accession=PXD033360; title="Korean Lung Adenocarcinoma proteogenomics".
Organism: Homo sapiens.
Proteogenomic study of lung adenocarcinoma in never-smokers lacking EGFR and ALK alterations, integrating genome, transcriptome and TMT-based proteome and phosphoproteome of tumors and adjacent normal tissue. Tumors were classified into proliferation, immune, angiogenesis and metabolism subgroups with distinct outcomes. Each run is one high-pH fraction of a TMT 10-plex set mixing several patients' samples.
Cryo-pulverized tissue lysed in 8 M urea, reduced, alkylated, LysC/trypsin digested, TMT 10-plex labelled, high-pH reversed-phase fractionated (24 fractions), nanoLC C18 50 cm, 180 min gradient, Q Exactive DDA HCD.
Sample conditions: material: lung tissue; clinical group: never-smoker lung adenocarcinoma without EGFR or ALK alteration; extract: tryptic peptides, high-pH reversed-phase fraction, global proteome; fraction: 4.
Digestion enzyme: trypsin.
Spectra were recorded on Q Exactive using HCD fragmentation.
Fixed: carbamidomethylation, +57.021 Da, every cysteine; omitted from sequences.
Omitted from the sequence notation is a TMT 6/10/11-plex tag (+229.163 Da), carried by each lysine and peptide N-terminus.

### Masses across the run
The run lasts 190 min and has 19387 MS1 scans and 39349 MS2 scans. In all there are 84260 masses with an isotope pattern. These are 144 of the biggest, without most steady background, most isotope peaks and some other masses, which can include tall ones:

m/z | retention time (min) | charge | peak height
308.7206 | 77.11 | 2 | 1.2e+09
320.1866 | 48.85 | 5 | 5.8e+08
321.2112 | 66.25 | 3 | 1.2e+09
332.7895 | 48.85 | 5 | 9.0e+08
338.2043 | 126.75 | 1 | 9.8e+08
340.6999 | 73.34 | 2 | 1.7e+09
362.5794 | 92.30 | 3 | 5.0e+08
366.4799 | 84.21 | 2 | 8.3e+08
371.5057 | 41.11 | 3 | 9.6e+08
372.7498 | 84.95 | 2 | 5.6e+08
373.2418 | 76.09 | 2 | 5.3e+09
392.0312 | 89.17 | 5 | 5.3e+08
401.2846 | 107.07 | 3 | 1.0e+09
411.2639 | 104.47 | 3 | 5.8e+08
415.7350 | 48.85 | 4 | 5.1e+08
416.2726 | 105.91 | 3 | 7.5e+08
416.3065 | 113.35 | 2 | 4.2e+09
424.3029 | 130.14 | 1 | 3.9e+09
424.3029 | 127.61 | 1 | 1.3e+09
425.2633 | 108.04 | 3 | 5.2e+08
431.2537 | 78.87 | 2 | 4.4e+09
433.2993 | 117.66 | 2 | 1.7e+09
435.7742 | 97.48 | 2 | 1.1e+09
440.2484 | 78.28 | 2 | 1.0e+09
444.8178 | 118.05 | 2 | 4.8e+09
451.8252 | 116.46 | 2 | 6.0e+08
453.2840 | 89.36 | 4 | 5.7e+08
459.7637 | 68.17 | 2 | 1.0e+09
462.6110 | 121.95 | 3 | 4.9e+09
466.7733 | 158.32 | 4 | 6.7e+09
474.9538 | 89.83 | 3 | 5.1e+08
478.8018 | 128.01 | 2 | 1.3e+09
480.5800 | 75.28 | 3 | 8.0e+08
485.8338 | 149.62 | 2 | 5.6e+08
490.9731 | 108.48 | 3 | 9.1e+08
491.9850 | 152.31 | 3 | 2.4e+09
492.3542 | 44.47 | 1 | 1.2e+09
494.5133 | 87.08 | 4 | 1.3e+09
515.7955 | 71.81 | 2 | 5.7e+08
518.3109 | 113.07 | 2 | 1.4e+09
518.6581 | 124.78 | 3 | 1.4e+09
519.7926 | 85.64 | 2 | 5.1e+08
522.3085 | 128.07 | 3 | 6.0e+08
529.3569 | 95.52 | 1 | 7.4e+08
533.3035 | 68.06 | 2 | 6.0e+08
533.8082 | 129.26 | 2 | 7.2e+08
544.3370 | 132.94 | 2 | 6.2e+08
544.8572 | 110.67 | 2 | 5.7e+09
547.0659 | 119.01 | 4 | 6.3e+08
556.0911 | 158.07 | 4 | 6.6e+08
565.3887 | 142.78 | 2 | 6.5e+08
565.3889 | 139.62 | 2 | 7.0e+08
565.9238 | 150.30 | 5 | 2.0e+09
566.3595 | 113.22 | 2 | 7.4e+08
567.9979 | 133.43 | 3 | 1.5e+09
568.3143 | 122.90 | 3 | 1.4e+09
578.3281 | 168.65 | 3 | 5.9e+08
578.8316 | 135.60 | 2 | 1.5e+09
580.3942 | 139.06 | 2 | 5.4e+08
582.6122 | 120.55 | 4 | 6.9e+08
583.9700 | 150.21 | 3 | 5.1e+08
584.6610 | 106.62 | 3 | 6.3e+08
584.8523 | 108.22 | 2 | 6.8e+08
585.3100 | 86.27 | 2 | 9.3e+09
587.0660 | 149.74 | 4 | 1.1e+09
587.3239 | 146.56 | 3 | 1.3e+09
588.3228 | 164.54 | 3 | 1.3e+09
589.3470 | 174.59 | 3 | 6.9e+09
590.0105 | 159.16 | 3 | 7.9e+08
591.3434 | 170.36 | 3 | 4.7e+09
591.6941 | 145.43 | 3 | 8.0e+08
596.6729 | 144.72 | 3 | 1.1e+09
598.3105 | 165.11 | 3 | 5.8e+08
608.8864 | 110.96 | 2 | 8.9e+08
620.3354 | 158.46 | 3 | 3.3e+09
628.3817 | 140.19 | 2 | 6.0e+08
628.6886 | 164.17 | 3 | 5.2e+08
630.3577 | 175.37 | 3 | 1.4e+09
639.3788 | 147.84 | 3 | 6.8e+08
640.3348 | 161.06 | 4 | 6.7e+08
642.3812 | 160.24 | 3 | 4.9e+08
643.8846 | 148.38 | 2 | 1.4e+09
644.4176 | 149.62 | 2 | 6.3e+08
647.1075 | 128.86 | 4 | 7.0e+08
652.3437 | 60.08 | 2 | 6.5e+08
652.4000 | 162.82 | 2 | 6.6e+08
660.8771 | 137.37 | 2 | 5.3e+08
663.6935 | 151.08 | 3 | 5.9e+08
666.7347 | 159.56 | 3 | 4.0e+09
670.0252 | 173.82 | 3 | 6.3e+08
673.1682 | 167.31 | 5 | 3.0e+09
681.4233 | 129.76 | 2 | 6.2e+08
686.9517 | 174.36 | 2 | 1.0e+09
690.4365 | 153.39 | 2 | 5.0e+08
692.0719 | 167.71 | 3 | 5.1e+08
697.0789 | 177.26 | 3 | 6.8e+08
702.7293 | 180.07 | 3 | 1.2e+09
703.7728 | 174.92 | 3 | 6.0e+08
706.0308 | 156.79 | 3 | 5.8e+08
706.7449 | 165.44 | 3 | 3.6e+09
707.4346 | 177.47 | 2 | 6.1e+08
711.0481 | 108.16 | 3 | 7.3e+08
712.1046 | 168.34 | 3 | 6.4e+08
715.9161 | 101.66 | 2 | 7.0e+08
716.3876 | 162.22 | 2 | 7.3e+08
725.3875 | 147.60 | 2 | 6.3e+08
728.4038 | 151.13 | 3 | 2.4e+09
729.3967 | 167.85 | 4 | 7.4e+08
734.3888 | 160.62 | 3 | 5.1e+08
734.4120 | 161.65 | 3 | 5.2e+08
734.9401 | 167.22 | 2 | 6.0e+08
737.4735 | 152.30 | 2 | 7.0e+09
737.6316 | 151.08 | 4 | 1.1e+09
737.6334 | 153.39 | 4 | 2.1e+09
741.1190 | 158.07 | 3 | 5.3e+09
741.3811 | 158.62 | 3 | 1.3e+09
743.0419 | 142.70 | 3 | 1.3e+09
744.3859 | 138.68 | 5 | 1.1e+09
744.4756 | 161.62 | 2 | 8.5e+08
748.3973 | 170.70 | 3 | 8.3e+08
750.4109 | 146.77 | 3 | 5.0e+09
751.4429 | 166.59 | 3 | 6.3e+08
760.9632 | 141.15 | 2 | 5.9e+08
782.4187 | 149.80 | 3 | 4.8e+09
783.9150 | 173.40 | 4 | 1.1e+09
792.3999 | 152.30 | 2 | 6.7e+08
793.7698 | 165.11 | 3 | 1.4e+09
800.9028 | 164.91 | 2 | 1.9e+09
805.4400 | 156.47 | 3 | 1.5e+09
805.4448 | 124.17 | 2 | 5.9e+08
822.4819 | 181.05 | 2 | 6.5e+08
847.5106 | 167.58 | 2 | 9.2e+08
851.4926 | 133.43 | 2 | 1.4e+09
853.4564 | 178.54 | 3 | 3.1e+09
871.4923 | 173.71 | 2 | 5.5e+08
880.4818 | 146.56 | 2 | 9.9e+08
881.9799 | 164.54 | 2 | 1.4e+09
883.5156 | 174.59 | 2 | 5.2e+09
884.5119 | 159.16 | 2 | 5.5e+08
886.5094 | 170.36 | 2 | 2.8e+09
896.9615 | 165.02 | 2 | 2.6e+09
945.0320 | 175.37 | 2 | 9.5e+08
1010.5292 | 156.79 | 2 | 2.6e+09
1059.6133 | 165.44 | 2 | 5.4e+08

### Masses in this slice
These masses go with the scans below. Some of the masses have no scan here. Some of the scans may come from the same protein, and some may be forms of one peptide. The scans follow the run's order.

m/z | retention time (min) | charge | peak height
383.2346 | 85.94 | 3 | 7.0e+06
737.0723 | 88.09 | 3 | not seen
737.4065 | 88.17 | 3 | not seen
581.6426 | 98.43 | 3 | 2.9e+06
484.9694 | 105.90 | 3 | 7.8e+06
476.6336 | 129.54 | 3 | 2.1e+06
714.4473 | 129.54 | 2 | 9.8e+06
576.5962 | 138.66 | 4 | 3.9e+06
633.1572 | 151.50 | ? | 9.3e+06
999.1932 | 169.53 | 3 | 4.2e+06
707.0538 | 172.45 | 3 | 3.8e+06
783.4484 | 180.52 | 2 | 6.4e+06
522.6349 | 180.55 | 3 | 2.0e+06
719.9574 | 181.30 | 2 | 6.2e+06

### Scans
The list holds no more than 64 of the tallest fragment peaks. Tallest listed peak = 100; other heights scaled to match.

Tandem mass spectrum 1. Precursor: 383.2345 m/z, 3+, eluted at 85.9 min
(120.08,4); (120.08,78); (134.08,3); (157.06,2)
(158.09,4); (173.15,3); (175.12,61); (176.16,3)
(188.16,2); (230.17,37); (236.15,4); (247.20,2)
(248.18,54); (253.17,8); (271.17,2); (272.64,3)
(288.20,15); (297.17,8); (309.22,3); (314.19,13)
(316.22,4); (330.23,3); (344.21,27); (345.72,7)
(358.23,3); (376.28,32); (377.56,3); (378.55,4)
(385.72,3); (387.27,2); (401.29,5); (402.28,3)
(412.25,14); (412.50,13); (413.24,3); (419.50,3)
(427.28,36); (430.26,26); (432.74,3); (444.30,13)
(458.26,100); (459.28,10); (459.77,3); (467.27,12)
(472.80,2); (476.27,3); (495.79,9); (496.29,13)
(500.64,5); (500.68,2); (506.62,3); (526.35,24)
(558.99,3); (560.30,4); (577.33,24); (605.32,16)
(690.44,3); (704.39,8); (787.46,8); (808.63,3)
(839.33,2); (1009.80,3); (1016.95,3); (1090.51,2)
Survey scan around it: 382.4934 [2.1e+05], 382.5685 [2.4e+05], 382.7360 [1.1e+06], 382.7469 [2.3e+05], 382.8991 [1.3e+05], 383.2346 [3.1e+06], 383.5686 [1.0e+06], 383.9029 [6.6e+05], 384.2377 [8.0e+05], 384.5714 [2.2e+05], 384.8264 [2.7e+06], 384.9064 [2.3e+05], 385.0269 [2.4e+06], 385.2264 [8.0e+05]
Peptide call: NNFVIRR
Posterior probability: 0.90
Source protein: EGF-containing fibulin-like extracellular matrix protein 1 (EFEMP1, Q12805)
Ion assignments:
(120.08,4) = ?; (120.08,78) = imm(F); (134.08,3) = ?; (157.06,2) = ?
(158.09,4) = y_1-NH3; (173.15,3) = ?; (175.12,61) = y_1; (176.16,3) = ?
(188.16,2) = ?; (230.17,37) = tag ion; (236.15,4) = ?; (247.20,2) = ?
(248.18,54) = ?; (253.17,8) = ?; (271.17,2) = ?; (272.64,3) = ?
(288.20,15) = ?; (297.17,8) = ?; (309.22,3) = ?; (314.19,13) = y_2-NH3
(316.22,4) = a_1; (330.23,3) = ?; (344.21,27) = b_1; (345.72,7) = y_5++
(358.23,3) = ?; (376.28,32) = ?; (377.56,3) = p-NH3+++; (378.55,4) = ?
(385.72,3) = ?; (387.27,2) = ?; (401.29,5) = ?; (402.28,3) = ?
(412.25,14) = ?; (412.50,13) = ?; (413.24,3) = ?; (419.50,3) = ?
(427.28,36) = y_3-NH3; (430.26,26) = a_2; (432.74,3) = ?; (444.30,13) = y_3
(458.26,100) = b_2; (459.28,10) = ?; (459.77,3) = ?; (467.27,12) = ?
(472.80,2) = ?; (476.27,3) = ?; (495.79,9) = ?; (496.29,13) = ?
(500.64,5) = ?; (500.68,2) = ?; (506.62,3) = ?; (526.35,24) = y_4-NH3
(558.99,3) = ?; (560.30,4) = ?; (577.33,24) = a_3; (605.32,16) = b_3
(690.44,3) = y_5; (704.39,8) = b_4; (787.46,8) = y_6-NH3; (808.63,3) = ?
(839.33,2) = ?; (1009.80,3) = ?; (1016.95,3) = ?; (1090.51,2) = ?

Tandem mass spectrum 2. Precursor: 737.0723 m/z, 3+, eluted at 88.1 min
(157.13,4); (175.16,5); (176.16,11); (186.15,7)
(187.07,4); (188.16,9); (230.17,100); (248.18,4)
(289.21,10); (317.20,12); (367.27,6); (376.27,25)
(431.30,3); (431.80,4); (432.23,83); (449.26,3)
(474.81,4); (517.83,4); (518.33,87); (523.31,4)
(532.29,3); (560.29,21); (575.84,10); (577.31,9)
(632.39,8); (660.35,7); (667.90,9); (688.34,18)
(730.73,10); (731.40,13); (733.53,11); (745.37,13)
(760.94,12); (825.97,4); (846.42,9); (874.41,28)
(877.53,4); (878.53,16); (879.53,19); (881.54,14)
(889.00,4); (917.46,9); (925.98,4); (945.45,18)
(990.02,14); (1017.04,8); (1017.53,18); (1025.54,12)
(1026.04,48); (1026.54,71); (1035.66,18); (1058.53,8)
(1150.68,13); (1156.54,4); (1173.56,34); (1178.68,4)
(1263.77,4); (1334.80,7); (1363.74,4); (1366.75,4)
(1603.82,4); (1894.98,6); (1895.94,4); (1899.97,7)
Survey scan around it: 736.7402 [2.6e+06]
Peptide call: SDQQGEALDSSQKK via the M+1 peak
Posterior probability: 0.99
Source protein: Leucine-rich repeat flightless-interacting protein 1 (LRRFIP1, Q32MZ4)
Ion assignments:
(157.13,4) = ?; (175.16,5) = ?; (176.16,11) = ?; (186.15,7) = ?
(187.07,4) = internal GE; (188.16,9) = ?; (230.17,100) = tag ion; (248.18,4) = ?
(289.21,10) = a_1; (317.20,12) = b_1; (367.27,6) = y_2++; (376.27,25) = y_1
(431.30,3) = y_3++; (431.80,4) = y_3++ isotope; (432.23,83) = b_2; (449.26,3) = ?
(474.81,4) = y_4++; (517.83,4) = ?; (518.33,87) = y_5++; (523.31,4) = ?
(532.29,3) = a_3; (560.29,21) = b_3; (575.84,10) = y_6++; (577.31,9) = ?
(632.39,8) = y_7++; (660.35,7) = a_4; (667.90,9) = y_8++; (688.34,18) = b_4
(730.73,10) = p-H2O+++; (731.40,13) = ?; (733.53,11) = y_2; (745.37,13) = b_5
(760.94,12) = y_10++; (825.97,4) = ?; (846.42,9) = a_6; (874.41,28) = b_6
(877.53,4) = ?; (878.53,16) = ?; (879.53,19) = ?; (881.54,14) = ?
(889.00,4) = y_12++; (917.46,9) = ?; (925.98,4) = ?; (945.45,18) = b_7
(990.02,14) = ?; (1017.04,8) = ?; (1017.53,18) = ?; (1025.54,12) = ?
(1026.04,48) = ?; (1026.54,71) = ?; (1035.66,18) = y_5; (1058.53,8) = b_8
(1150.68,13) = y_6; (1156.54,4) = b_9-NH3; (1173.56,34) = b_9; (1178.68,4) = ?
(1263.77,4) = y_7; (1334.80,7) = y_8; (1363.74,4) = ?; (1366.75,4) = ?
(1603.82,4) = ?; (1894.98,6) = ?; (1895.94,4) = ?; (1899.97,7) = ?

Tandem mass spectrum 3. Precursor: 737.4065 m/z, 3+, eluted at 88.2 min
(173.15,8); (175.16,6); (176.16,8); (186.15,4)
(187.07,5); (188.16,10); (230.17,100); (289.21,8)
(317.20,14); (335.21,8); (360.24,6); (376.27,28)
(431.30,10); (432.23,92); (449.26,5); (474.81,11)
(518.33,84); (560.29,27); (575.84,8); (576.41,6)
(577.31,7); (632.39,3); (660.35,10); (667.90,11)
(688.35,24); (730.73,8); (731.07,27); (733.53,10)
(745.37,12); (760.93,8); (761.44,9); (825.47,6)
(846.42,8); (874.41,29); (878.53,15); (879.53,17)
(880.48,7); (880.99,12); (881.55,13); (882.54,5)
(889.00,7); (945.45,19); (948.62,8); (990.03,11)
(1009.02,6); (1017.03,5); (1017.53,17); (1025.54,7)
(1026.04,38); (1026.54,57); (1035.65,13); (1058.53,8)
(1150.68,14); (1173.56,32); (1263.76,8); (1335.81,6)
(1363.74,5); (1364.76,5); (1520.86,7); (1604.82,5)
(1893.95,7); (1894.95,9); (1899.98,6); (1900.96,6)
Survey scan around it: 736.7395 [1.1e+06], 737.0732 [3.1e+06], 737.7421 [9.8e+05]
Peptide call: SDQQGEALDSSQKK via the M+2 peak
Posterior probability: 0.99
Source protein: Leucine-rich repeat flightless-interacting protein 1 (LRRFIP1, Q32MZ4)
Ion assignments:
(173.15,8) = ?; (175.16,6) = ?; (176.16,8) = ?; (186.15,4) = ?
(187.07,5) = internal GE; (188.16,10) = ?; (230.17,100) = tag ion; (289.21,8) = a_1
(317.20,14) = b_1; (335.21,8) = ?; (360.24,6) = ?; (376.27,28) = y_1
(431.30,10) = y_3++; (432.23,92) = b_2; (449.26,5) = ?; (474.81,11) = y_4++
(518.33,84) = y_5++; (560.29,27) = b_3; (575.84,8) = y_6++; (576.41,6) = ?
(577.31,7) = ?; (632.39,3) = y_7++; (660.35,10) = a_4; (667.90,11) = y_8++
(688.35,24) = b_4; (730.73,8) = p-H2O+++; (731.07,27) = p-NH3+++; (733.53,10) = y_2
(745.37,12) = b_5; (760.93,8) = y_10++; (761.44,9) = y_10++ isotope; (825.47,6) = ?
(846.42,8) = a_6; (874.41,29) = b_6; (878.53,15) = ?; (879.53,17) = ?
(880.48,7) = y_12-NH3++; (880.99,12) = y_12-NH3++ isotope; (881.55,13) = ?; (882.54,5) = ?
(889.00,7) = y_12++; (945.45,19) = b_7; (948.62,8) = y_4; (990.03,11) = ?
(1009.02,6) = ?; (1017.03,5) = ?; (1017.53,17) = ?; (1025.54,7) = ?
(1026.04,38) = ?; (1026.54,57) = ?; (1035.65,13) = y_5; (1058.53,8) = b_8
(1150.68,14) = y_6; (1173.56,32) = b_9; (1263.76,8) = y_7; (1335.81,6) = ?
(1363.74,5) = ?; (1364.76,5) = ?; (1520.86,7) = y_10; (1604.82,5) = ?
(1893.95,7) = ?; (1894.95,9) = ?; (1899.98,6) = ?; (1900.96,6) = ?

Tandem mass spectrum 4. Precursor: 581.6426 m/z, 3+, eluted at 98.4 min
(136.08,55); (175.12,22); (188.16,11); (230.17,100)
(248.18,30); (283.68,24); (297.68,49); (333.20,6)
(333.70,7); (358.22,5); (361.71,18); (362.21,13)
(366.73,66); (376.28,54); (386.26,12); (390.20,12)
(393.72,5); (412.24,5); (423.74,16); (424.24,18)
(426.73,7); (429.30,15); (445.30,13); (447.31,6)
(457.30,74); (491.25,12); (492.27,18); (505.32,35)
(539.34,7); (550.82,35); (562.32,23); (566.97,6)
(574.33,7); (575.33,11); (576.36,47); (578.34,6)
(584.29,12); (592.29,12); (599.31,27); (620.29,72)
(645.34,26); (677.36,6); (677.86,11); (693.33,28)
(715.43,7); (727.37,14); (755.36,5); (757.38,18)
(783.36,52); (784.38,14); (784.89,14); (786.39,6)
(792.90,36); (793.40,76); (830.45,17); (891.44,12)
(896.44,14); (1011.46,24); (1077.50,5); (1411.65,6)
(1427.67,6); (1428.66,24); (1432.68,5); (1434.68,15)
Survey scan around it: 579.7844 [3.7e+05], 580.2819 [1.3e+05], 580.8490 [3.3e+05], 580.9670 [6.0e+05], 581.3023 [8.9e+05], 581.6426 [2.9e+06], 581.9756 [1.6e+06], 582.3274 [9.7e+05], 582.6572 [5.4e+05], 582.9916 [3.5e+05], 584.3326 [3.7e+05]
Peptide call: CTEYLDRAEK
Posterior probability: 0.99
Source protein: Vacuolar protein sorting-associated protein 4B (VPS4B, O75351)
Ion assignments:
(136.08,55) = imm(Y); (175.12,22) = ?; (188.16,11) = ?; (230.17,100) = tag ion
(248.18,30) = ?; (283.68,24) = ?; (297.68,49) = ?; (333.20,6) = ?
(333.70,7) = ?; (358.22,5) = y_4-NH3++; (361.71,18) = ?; (362.21,13) = a_1
(366.73,66) = y_4++; (376.28,54) = y_1; (386.26,12) = ?; (390.20,12) = b_1
(393.72,5) = ?; (412.24,5) = ?; (423.74,16) = ?; (424.24,18) = y_5++
(426.73,7) = ?; (429.30,15) = ?; (445.30,13) = ?; (447.31,6) = ?
(457.30,74) = ?; (491.25,12) = b_2; (492.27,18) = ?; (505.32,35) = y_2
(539.34,7) = ?; (550.82,35) = ?; (562.32,23) = y_7++; (566.97,6) = ?
(574.33,7) = ?; (575.33,11) = ?; (576.36,47) = y_3; (578.34,6) = ?
(584.29,12) = b_7++; (592.29,12) = a_3; (599.31,27) = ?; (620.29,72) = b_3
(645.34,26) = ?; (677.36,6) = y_9++; (677.86,11) = ?; (693.33,28) = ?
(715.43,7) = y_4-NH3; (727.37,14) = ?; (755.36,5) = a_4; (757.38,18) = ?
(783.36,52) = b_4; (784.38,14) = ?; (784.89,14) = ?; (786.39,6) = ?
(792.90,36) = ?; (793.40,76) = ?; (830.45,17) = y_5-NH3; (891.44,12) = ?
(896.44,14) = b_5; (1011.46,24) = b_6; (1077.50,5) = ?; (1411.65,6) = ?
(1427.67,6) = ?; (1428.66,24) = ?; (1432.68,5) = ?; (1434.68,15) = ?

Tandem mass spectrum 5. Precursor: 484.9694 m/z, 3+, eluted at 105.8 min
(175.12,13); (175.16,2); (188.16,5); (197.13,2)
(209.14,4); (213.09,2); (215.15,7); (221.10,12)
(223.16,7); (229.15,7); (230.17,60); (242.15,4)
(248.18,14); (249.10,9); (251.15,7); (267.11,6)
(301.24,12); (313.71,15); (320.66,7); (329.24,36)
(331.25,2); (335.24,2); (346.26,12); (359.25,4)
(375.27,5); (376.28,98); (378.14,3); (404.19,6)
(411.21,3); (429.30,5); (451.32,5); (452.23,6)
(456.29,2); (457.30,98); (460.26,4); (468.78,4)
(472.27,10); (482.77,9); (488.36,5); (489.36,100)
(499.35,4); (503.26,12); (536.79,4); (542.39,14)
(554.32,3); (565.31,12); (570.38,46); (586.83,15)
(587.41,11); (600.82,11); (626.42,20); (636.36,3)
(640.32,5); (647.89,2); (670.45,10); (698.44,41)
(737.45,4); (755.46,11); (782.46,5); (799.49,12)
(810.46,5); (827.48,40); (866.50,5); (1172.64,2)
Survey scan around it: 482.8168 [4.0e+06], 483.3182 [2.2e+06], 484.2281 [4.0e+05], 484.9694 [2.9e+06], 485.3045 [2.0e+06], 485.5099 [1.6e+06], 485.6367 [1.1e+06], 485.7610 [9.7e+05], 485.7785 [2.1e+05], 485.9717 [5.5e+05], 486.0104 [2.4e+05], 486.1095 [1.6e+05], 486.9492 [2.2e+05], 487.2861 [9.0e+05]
Peptide call: VQLQEHLK
Posterior probability: 0.99
Source protein: Metaxin-3 (MTX3, Q5HYI7)
Ion assignments:
(175.12,13) = ?; (175.16,2) = ?; (188.16,5) = ?; (197.13,2) = ?
(209.14,4) = ?; (213.09,2) = ?; (215.15,7) = ?; (221.10,12) = ?
(223.16,7) = internal HL-CO; (229.15,7) = ?; (230.17,60) = tag ion; (242.15,4) = internal QL
(248.18,14) = ?; (249.10,9) = internal EH-H2O; (251.15,7) = internal HL; (267.11,6) = internal EH
(301.24,12) = a_1; (313.71,15) = y_3++; (320.66,7) = ?; (329.24,36) = b_1
(331.25,2) = ?; (335.24,2) = ?; (346.26,12) = ?; (359.25,4) = y_1-NH3
(375.27,5) = ?; (376.28,98) = y_1; (378.14,3) = ?; (404.19,6) = ?
(411.21,3) = ?; (429.30,5) = a_2; (451.32,5) = ?; (452.23,6) = ?
(456.29,2) = ?; (457.30,98) = b_2; (460.26,4) = ?; (468.78,4) = ?
(472.27,10) = ?; (482.77,9) = b_6++; (488.36,5) = ?; (489.36,100) = y_2
(499.35,4) = ?; (503.26,12) = ?; (536.79,4) = ?; (542.39,14) = a_3
(554.32,3) = y_7-NH3++; (565.31,12) = ?; (570.38,46) = b_3; (586.83,15) = ?
(587.41,11) = ?; (600.82,11) = ?; (626.42,20) = y_3; (636.36,3) = ?
(640.32,5) = ?; (647.89,2) = ?; (670.45,10) = a_4; (698.44,41) = b_4
(737.45,4) = y_4-H2O; (755.46,11) = y_4; (782.46,5) = ?; (799.49,12) = a_5
(810.46,5) = b_5-NH3; (827.48,40) = b_5; (866.50,5) = y_5-NH3; (1172.64,2) = ?

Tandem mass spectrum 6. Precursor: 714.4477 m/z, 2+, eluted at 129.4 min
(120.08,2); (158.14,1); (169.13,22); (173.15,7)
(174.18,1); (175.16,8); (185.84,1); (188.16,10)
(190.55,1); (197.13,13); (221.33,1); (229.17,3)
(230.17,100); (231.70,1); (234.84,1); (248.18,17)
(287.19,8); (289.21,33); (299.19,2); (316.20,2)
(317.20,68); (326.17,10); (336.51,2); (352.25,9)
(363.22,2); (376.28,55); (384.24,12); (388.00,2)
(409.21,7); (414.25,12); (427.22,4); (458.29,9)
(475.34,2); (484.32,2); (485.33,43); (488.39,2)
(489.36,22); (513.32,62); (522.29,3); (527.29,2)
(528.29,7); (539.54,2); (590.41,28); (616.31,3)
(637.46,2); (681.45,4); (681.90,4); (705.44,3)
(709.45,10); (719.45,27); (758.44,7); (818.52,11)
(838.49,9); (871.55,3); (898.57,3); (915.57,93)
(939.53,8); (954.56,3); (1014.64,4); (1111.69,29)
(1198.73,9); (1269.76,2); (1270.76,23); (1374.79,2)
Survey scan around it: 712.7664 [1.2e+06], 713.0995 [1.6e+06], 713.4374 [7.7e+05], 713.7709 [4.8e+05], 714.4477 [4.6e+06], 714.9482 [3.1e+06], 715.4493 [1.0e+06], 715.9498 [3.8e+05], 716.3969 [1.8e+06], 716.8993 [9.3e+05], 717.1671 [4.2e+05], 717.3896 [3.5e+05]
Peptide call: SPVPVETLK
Posterior probability: 0.99
Source protein: Leucine-rich repeat flightless-interacting protein 1 (LRRFIP1, Q32MZ4)
Ion assignments:
(120.08,2) = ?; (158.14,1) = ?; (169.13,22) = internal PV-CO; (173.15,7) = ?
(174.18,1) = ?; (175.16,8) = ?; (185.84,1) = ?; (188.16,10) = ?
(190.55,1) = ?; (197.13,13) = internal PV; (221.33,1) = ?; (229.17,3) = ?
(230.17,100) = tag ion; (231.70,1) = ?; (234.84,1) = ?; (248.18,17) = ?
(287.19,8) = ?; (289.21,33) = a_1; (299.19,2) = ?; (316.20,2) = ?
(317.20,68) = b_1; (326.17,10) = internal PVE; (336.51,2) = ?; (352.25,9) = ?
(363.22,2) = ?; (376.28,55) = y_1; (384.24,12) = ?; (388.00,2) = ?
(409.21,7) = ?; (414.25,12) = b_2; (427.22,4) = internal PVET; (458.29,9) = y_6++
(475.34,2) = ?; (484.32,2) = ?; (485.33,43) = a_3; (488.39,2) = ?
(489.36,22) = y_2; (513.32,62) = b_3; (522.29,3) = internal PVPVE; (527.29,2) = ?
(528.29,7) = ?; (539.54,2) = ?; (590.41,28) = y_3; (616.31,3) = ?
(637.46,2) = ?; (681.45,4) = a_5; (681.90,4) = ?; (705.44,3) = p-H2O++
(709.45,10) = b_5; (719.45,27) = y_4; (758.44,7) = ?; (818.52,11) = y_5
(838.49,9) = b_6; (871.55,3) = ?; (898.57,3) = ?; (915.57,93) = y_6
(939.53,8) = b_7; (954.56,3) = ?; (1014.64,4) = y_7; (1111.69,29) = y_8
(1198.73,9) = ?; (1269.76,2) = ?; (1270.76,23) = ?; (1374.79,2) = ?

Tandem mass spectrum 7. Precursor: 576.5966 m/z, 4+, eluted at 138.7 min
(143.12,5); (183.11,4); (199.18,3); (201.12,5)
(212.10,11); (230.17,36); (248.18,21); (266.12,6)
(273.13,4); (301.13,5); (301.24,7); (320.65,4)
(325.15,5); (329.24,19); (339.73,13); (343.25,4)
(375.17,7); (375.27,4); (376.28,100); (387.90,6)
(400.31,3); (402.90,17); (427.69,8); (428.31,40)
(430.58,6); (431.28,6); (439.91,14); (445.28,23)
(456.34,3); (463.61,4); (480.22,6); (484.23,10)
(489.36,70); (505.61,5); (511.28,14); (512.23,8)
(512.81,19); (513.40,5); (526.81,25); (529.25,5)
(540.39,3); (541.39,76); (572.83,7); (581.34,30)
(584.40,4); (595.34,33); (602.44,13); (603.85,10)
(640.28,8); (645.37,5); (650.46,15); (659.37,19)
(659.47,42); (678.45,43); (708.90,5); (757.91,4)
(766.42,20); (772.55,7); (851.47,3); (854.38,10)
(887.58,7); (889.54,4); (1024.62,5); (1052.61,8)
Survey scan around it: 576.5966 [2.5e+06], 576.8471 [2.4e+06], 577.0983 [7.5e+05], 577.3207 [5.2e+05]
Peptide call: VVLHPNYHQVDIGLIK
Posterior probability: 0.99
Source protein: Haptoglobin-related protein (HPR, P00739)
Ion assignments:
(143.12,5) = ?; (183.11,4) = ?; (199.18,3) = ?; (201.12,5) = ?
(212.10,11) = internal PN; (230.17,36) = tag ion; (248.18,21) = ?; (266.12,6) = internal HQ
(273.13,4) = internal YH-CO; (301.13,5) = internal YH; (301.24,7) = a_1; (320.65,4) = ?
(325.15,5) = ?; (329.24,19) = b_1; (339.73,13) = b_4++; (343.25,4) = ?
(375.17,7) = internal PNY; (375.27,4) = ?; (376.28,100) = y_1; (387.90,6) = ?
(400.31,3) = a_2; (402.90,17) = ?; (427.69,8) = ?; (428.31,40) = b_2
(430.58,6) = ?; (431.28,6) = ?; (439.91,14) = b_9+++; (445.28,23) = b_6++
(456.34,3) = ?; (463.61,4) = ?; (480.22,6) = internal HQVD; (484.23,10) = ?
(489.36,70) = y_2; (505.61,5) = ?; (511.28,14) = b_11+++; (512.23,8) = internal HPNY
(512.81,19) = ?; (513.40,5) = a_3; (526.81,25) = b_7++; (529.25,5) = ?
(540.39,3) = ?; (541.39,76) = b_3; (572.83,7) = ?; (581.34,30) = ?
(584.40,4) = ?; (595.34,33) = b_8++; (602.44,13) = y_3; (603.85,10) = ?
(640.28,8) = internal PNYHQ; (645.37,5) = ?; (650.46,15) = a_4; (659.37,19) = b_9++
(659.47,42) = y_4; (678.45,43) = b_4; (708.90,5) = b_10++; (757.91,4) = b_11-NH3++
(766.42,20) = b_11++; (772.55,7) = y_5; (851.47,3) = b_13++; (854.38,10) = ?
(887.58,7) = y_6; (889.54,4) = b_6; (1024.62,5) = a_7; (1052.61,8) = b_7

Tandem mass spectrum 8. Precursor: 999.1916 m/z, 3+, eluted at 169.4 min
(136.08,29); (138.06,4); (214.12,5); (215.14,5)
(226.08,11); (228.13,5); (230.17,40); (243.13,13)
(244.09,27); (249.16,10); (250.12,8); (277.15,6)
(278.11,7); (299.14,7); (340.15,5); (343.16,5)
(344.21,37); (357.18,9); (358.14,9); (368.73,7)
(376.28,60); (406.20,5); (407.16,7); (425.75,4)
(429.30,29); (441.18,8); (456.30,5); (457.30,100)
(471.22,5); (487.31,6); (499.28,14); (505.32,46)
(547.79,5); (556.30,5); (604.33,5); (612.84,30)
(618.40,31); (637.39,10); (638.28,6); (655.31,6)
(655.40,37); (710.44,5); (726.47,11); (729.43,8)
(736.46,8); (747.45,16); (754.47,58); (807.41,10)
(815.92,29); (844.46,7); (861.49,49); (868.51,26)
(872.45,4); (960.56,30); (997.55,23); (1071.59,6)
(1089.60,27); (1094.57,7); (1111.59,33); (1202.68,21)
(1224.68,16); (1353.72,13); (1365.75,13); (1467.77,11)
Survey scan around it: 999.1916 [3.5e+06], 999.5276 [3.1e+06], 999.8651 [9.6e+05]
Peptide call: NIPTVNENLENYYLEVNQ(deam)LEK
Posterior probability: 0.98
Source protein: Lumican (LUM, P51884)
Ion assignments:
(136.08,29) = imm(Y); (138.06,4) = ?; (214.12,5) = internal VN; (215.14,5) = internal LE-CO
(226.08,11) = internal NE-H2O; (228.13,5) = internal NL; (230.17,40) = tag ion; (243.13,13) = internal LE
(244.09,27) = internal NE; (249.16,10) = internal YL-CO; (250.12,8) = internal NY-CO; (277.15,6) = internal YL
(278.11,7) = internal NY; (299.14,7) = ?; (340.15,5) = ?; (343.16,5) = internal VNE
(344.21,37) = b_1; (357.18,9) = internal ENL; (358.14,9) = internal NEN; (368.73,7) = ?
(376.28,60) = y_1; (406.20,5) = internal YLE; (407.16,7) = internal ENY; (425.75,4) = ?
(429.30,29) = a_2; (441.18,8) = internal NYY; (456.30,5) = ?; (457.30,100) = b_2
(471.22,5) = internal NENL; (487.31,6) = y_2-H2O; (499.28,14) = ?; (505.32,46) = y_2
(547.79,5) = ?; (556.30,5) = ?; (604.33,5) = ?; (612.84,30) = ?
(618.40,31) = y_3; (637.39,10) = b_4-H2O; (638.28,6) = ?; (655.31,6) = ?
(655.40,37) = b_4; (710.44,5) = ?; (726.47,11) = a_5; (729.43,8) = y_4-H2O
(736.46,8) = b_5-H2O; (747.45,16) = y_4; (754.47,58) = b_5; (807.41,10) = ?
(815.92,29) = ?; (844.46,7) = y_5-NH3; (861.49,49) = y_5; (868.51,26) = b_6
(872.45,4) = ?; (960.56,30) = y_6; (997.55,23) = b_7; (1071.59,6) = y_7-H2O
(1089.60,27) = y_7; (1094.57,7) = b_8-NH3; (1111.59,33) = b_8; (1202.68,21) = y_8
(1224.68,16) = b_9; (1353.72,13) = b_10; (1365.75,13) = y_9; (1467.77,11) = b_11

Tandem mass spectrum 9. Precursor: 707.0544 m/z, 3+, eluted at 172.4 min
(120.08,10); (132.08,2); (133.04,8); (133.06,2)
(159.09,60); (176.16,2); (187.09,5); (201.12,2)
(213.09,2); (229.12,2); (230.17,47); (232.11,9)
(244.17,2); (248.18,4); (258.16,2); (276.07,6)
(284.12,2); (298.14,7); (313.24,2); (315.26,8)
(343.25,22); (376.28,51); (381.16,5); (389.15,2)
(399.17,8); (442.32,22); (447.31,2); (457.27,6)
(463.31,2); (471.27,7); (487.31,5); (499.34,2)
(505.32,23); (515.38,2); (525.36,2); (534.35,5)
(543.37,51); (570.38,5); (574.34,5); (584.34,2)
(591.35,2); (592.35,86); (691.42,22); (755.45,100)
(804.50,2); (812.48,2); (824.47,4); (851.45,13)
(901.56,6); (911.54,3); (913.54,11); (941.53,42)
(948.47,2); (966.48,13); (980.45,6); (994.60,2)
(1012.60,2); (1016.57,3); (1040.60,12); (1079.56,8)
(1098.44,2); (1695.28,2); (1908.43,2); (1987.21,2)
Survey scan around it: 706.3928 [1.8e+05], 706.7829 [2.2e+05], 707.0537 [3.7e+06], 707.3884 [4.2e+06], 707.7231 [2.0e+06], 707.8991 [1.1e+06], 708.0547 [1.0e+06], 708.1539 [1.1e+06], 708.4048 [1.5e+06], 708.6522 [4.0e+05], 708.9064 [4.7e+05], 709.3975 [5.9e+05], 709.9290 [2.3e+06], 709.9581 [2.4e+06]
Peptide call: IVTPDWVLDCVSEK
Posterior probability: 0.99
Source protein: PAX-interacting protein 1 (PAXIP1, Q6ZW49)
Ion assignments:
(120.08,10) = ?; (132.08,2) = ?; (133.04,8) = imm(C(cam)); (133.06,2) = ?
(159.09,60) = imm(W); (176.16,2) = ?; (187.09,5) = ?; (201.12,2) = internal VT
(213.09,2) = internal PD; (229.12,2) = internal LD; (230.17,47) = tag ion; (232.11,9) = ?
(244.17,2) = ?; (248.18,4) = ?; (258.16,2) = ?; (276.07,6) = internal DC
(284.12,2) = ?; (298.14,7) = ?; (313.24,2) = ?; (315.26,8) = a_1
(343.25,22) = b_1; (376.28,51) = y_1; (381.16,5) = ?; (389.15,2) = internal LDC
(399.17,8) = internal PDW; (442.32,22) = b_2; (447.31,2) = ?; (457.27,6) = ?
(463.31,2) = ?; (471.27,7) = ?; (487.31,5) = y_2-H2O; (499.34,2) = ?
(505.32,23) = y_2; (515.38,2) = a_3; (525.36,2) = b_3-H2O; (534.35,5) = ?
(543.37,51) = b_3; (570.38,5) = ?; (574.34,5) = y_3-H2O; (584.34,2) = ?
(591.35,2) = ?; (592.35,86) = y_3; (691.42,22) = y_4; (755.45,100) = b_5
(804.50,2) = ?; (812.48,2) = ?; (824.47,4) = ?; (851.45,13) = y_5
(901.56,6) = ?; (911.54,3) = ?; (913.54,11) = a_6; (941.53,42) = b_6
(948.47,2) = y_6-H2O; (966.48,13) = y_6; (980.45,6) = ?; (994.60,2) = ?
(1012.60,2) = a_7; (1016.57,3) = ?; (1040.60,12) = b_7; (1079.56,8) = y_7
(1098.44,2) = ?; (1695.28,2) = ?; (1908.43,2) = ?; (1987.21,2) = ?
Likely interfering peptide: NLLAGGFGGVCLVFVGHPLDTVK (4+), giving b_3 570.38; y_5 804.50; y_6 901.56; b_9 1016.57

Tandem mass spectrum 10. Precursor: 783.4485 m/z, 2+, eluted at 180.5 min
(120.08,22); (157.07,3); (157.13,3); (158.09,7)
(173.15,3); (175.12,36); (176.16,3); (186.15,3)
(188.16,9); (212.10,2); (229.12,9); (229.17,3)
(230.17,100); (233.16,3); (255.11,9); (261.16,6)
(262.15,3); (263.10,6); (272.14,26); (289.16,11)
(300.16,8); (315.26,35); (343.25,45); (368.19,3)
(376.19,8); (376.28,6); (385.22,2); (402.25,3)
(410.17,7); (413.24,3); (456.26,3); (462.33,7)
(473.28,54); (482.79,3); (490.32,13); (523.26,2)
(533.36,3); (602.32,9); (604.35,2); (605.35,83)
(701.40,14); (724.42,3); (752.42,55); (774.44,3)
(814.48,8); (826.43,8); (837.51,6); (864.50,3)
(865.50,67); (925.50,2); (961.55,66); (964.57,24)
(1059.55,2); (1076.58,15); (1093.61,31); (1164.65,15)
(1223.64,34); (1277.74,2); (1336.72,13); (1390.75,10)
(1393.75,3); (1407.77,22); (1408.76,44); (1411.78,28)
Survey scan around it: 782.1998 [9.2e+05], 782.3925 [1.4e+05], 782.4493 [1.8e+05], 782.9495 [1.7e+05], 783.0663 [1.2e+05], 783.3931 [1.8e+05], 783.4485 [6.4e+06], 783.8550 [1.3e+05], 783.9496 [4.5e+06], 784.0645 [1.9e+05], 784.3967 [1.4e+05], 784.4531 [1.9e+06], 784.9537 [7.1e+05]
Peptide call: LFDFLVEAINR
Posterior probability: 0.99
Source protein: Unconventional myosin-If (MYO1F, O00160)
Ion assignments:
(120.08,22) = imm(F); (157.07,3) = ?; (157.13,3) = ?; (158.09,7) = y_1-NH3
(173.15,3) = ?; (175.12,36) = y_1; (176.16,3) = ?; (186.15,3) = ?
(188.16,9) = ?; (212.10,2) = ?; (229.12,9) = internal VE; (229.17,3) = ?
(230.17,100) = tag ion; (233.16,3) = internal FL-CO; (255.11,9) = ?; (261.16,6) = internal FL
(262.15,3) = ?; (263.10,6) = internal FD; (272.14,26) = y_2-NH3; (289.16,11) = y_2
(300.16,8) = internal VEA; (315.26,35) = a_1; (343.25,45) = b_1; (368.19,3) = ?
(376.19,8) = internal DFL; (376.28,6) = ?; (385.22,2) = y_3-NH3; (402.25,3) = y_3
(410.17,7) = internal FDF; (413.24,3) = internal LVEA; (456.26,3) = y_4-NH3; (462.33,7) = a_2
(473.28,54) = y_4; (482.79,3) = ?; (490.32,13) = b_2; (523.26,2) = internal FDFL
(533.36,3) = ?; (602.32,9) = y_5; (604.35,2) = ?; (605.35,83) = b_3
(701.40,14) = y_6; (724.42,3) = a_4; (752.42,55) = b_4; (774.44,3) = p-H2O++
(814.48,8) = y_7; (826.43,8) = ?; (837.51,6) = a_5; (864.50,3) = ?
(865.50,67) = b_5; (925.50,2) = ?; (961.55,66) = y_8; (964.57,24) = b_6
(1059.55,2) = y_9-NH3; (1076.58,15) = y_9; (1093.61,31) = b_7; (1164.65,15) = b_8
(1223.64,34) = y_10; (1277.74,2) = b_9; (1336.72,13) = ?; (1390.75,10) = ?
(1393.75,3) = ?; (1407.77,22) = ?; (1408.76,44) = ?; (1411.78,28) = ?

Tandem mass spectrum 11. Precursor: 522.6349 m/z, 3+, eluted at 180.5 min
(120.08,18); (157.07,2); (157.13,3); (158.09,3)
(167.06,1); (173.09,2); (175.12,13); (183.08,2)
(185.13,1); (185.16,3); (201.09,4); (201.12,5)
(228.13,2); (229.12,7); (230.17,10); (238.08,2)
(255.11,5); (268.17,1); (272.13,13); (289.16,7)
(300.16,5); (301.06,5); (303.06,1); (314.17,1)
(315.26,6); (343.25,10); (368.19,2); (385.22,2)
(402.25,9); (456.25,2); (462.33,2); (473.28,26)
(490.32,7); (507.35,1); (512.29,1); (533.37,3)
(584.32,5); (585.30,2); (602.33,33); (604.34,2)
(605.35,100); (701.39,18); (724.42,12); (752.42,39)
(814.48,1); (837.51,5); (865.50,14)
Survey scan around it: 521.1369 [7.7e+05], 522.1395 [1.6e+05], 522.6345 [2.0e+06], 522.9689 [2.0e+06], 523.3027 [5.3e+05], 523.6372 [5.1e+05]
Same neutral mass as scan 10, in a different charge state and at about the same time. The peaks in common include that scan's b_5, y_1, y_2, y_3, y_4, y_5, y_6 and y_7.
Peptide call: LFDFLVEAINR
Posterior probability: 0.99
Source protein: Unconventional myosin-If (MYO1F, O00160)
Ion assignments:
(120.08,18) = imm(F); (157.07,2) = ?; (157.13,3) = internal AI-CO; (158.09,3) = y_1-NH3
(167.06,1) = ?; (173.09,2) = internal EA-CO; (175.12,13) = y_1; (183.08,2) = internal EA-H2O
(185.13,1) = internal AI; (185.16,3) = ?; (201.09,4) = internal EA; (201.12,5) = internal VE-CO
(228.13,2) = internal IN; (229.12,7) = internal VE; (230.17,10) = tag ion; (238.08,2) = ?
(255.11,5) = ?; (268.17,1) = ?; (272.13,13) = y_2-NH3; (289.16,7) = y_2
(300.16,5) = internal VEA; (301.06,5) = ?; (303.06,1) = ?; (314.17,1) = internal EAI
(315.26,6) = a_1; (343.25,10) = b_1; (368.19,2) = ?; (385.22,2) = y_3-NH3
(402.25,9) = y_3; (456.25,2) = y_4-NH3; (462.33,2) = a_2; (473.28,26) = y_4
(490.32,7) = b_2; (507.35,1) = ?; (512.29,1) = ?; (533.37,3) = ?
(584.32,5) = y_5-H2O; (585.30,2) = y_5-NH3; (602.33,33) = y_5; (604.34,2) = ?
(605.35,100) = b_3; (701.39,18) = y_6; (724.42,12) = a_4; (752.42,39) = b_4
(814.48,1) = y_7; (837.51,5) = a_5; (865.50,14) = b_5

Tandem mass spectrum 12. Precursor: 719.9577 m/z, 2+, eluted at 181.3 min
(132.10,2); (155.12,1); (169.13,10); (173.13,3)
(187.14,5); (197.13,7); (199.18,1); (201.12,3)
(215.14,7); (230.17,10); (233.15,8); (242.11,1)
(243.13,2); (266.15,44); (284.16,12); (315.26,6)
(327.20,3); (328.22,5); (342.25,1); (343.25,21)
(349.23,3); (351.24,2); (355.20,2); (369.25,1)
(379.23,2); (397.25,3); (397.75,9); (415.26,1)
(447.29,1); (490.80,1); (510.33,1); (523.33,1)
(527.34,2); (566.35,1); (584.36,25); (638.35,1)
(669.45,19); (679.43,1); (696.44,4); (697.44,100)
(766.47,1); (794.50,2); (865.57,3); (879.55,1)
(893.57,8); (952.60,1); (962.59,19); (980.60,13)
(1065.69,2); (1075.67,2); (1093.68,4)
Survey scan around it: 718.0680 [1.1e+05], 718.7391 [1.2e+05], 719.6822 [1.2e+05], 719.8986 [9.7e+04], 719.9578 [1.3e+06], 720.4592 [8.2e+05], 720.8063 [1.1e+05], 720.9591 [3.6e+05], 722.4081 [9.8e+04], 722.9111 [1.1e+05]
Peptide call: LPSGLPVSLLTL
Posterior probability: 0.99
Source protein: Lumican (LUM, P51884)
Ion assignments:
(132.10,2) = y_1; (155.12,1) = ?; (169.13,10) = internal PV-CO; (173.13,3) = internal SL-CO
(187.14,5) = ?; (197.13,7) = internal PV; (199.18,1) = ?; (201.12,3) = internal SL
(215.14,7) = y_2-H2O; (230.17,10) = tag ion; (233.15,8) = y_2; (242.11,1) = internal PSG
(243.13,2) = ?; (266.15,44) = internal PVS-H2O; (284.16,12) = internal PVS; (315.26,6) = a_1
(327.20,3) = ?; (328.22,5) = y_3-H2O; (342.25,1) = ?; (343.25,21) = b_1
(349.23,3) = ?; (351.24,2) = ?; (355.20,2) = internal PSGL; (369.25,1) = ?
(379.23,2) = ?; (397.25,3) = internal LPVS; (397.75,9) = ?; (415.26,1) = internal SLLT
(447.29,1) = ?; (490.80,1) = ?; (510.33,1) = internal PVSLL; (523.33,1) = ?
(527.34,2) = b_3; (566.35,1) = b_4-H2O; (584.36,25) = b_4; (638.35,1) = ?
(669.45,19) = a_5; (679.43,1) = b_5-H2O; (696.44,4) = ?; (697.44,100) = b_5
(766.47,1) = ?; (794.50,2) = b_6; (865.57,3) = a_7; (879.55,1) = ?
(893.57,8) = b_7; (952.60,1) = a_8; (962.59,19) = b_8-H2O; (980.60,13) = b_8
(1065.69,2) = a_9; (1075.67,2) = b_9-H2O; (1093.68,4) = b_9

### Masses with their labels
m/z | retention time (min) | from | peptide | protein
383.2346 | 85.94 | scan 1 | NNFVIRR | EFEMP1
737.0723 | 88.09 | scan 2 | SDQQGEALDSSQKK via the M+1 peak | LRRFIP1
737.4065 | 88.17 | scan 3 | SDQQGEALDSSQKK via the M+2 peak | LRRFIP1
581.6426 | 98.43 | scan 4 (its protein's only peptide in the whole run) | CTEYLDRAEK | VPS4B (rests on one peptide)
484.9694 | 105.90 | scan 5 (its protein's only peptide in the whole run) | VQLQEHLK | MTX3 (rests on one peptide)
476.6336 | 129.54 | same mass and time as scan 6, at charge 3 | SPVPVETLK | LRRFIP1
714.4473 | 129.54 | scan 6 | SPVPVETLK | LRRFIP1
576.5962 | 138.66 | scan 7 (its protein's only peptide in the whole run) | VVLHPNYHQVDIGLIK | HPR (rests on one peptide)
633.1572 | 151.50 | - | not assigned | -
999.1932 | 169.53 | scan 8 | NIPTVNENLENYYLEVNQ(deam)LEK | LUM
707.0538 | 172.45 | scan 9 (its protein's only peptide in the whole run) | IVTPDWVLDCVSEK | PAXIP1 (rests on one peptide)
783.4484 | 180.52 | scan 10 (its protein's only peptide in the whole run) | LFDFLVEAINR | MYO1F (rests on one peptide)
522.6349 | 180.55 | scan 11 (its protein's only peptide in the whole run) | LFDFLVEAINR | MYO1F (rests on one peptide)
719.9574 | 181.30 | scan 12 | LPSGLPVSLLTL | LUM

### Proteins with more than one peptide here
- Scans 2, 3 and 6: 2 peptides of Leucine-rich repeat flightless-interacting protein 1 (LRRFIP1, Q32MZ4). These scans cover residues 555-568 and 581-589 of its 808 residues.
- Scans 8 and 12: 2 peptides of Lumican (LUM, P51884). These scans cover residues 199-210 and 268-288 of its 338 residues.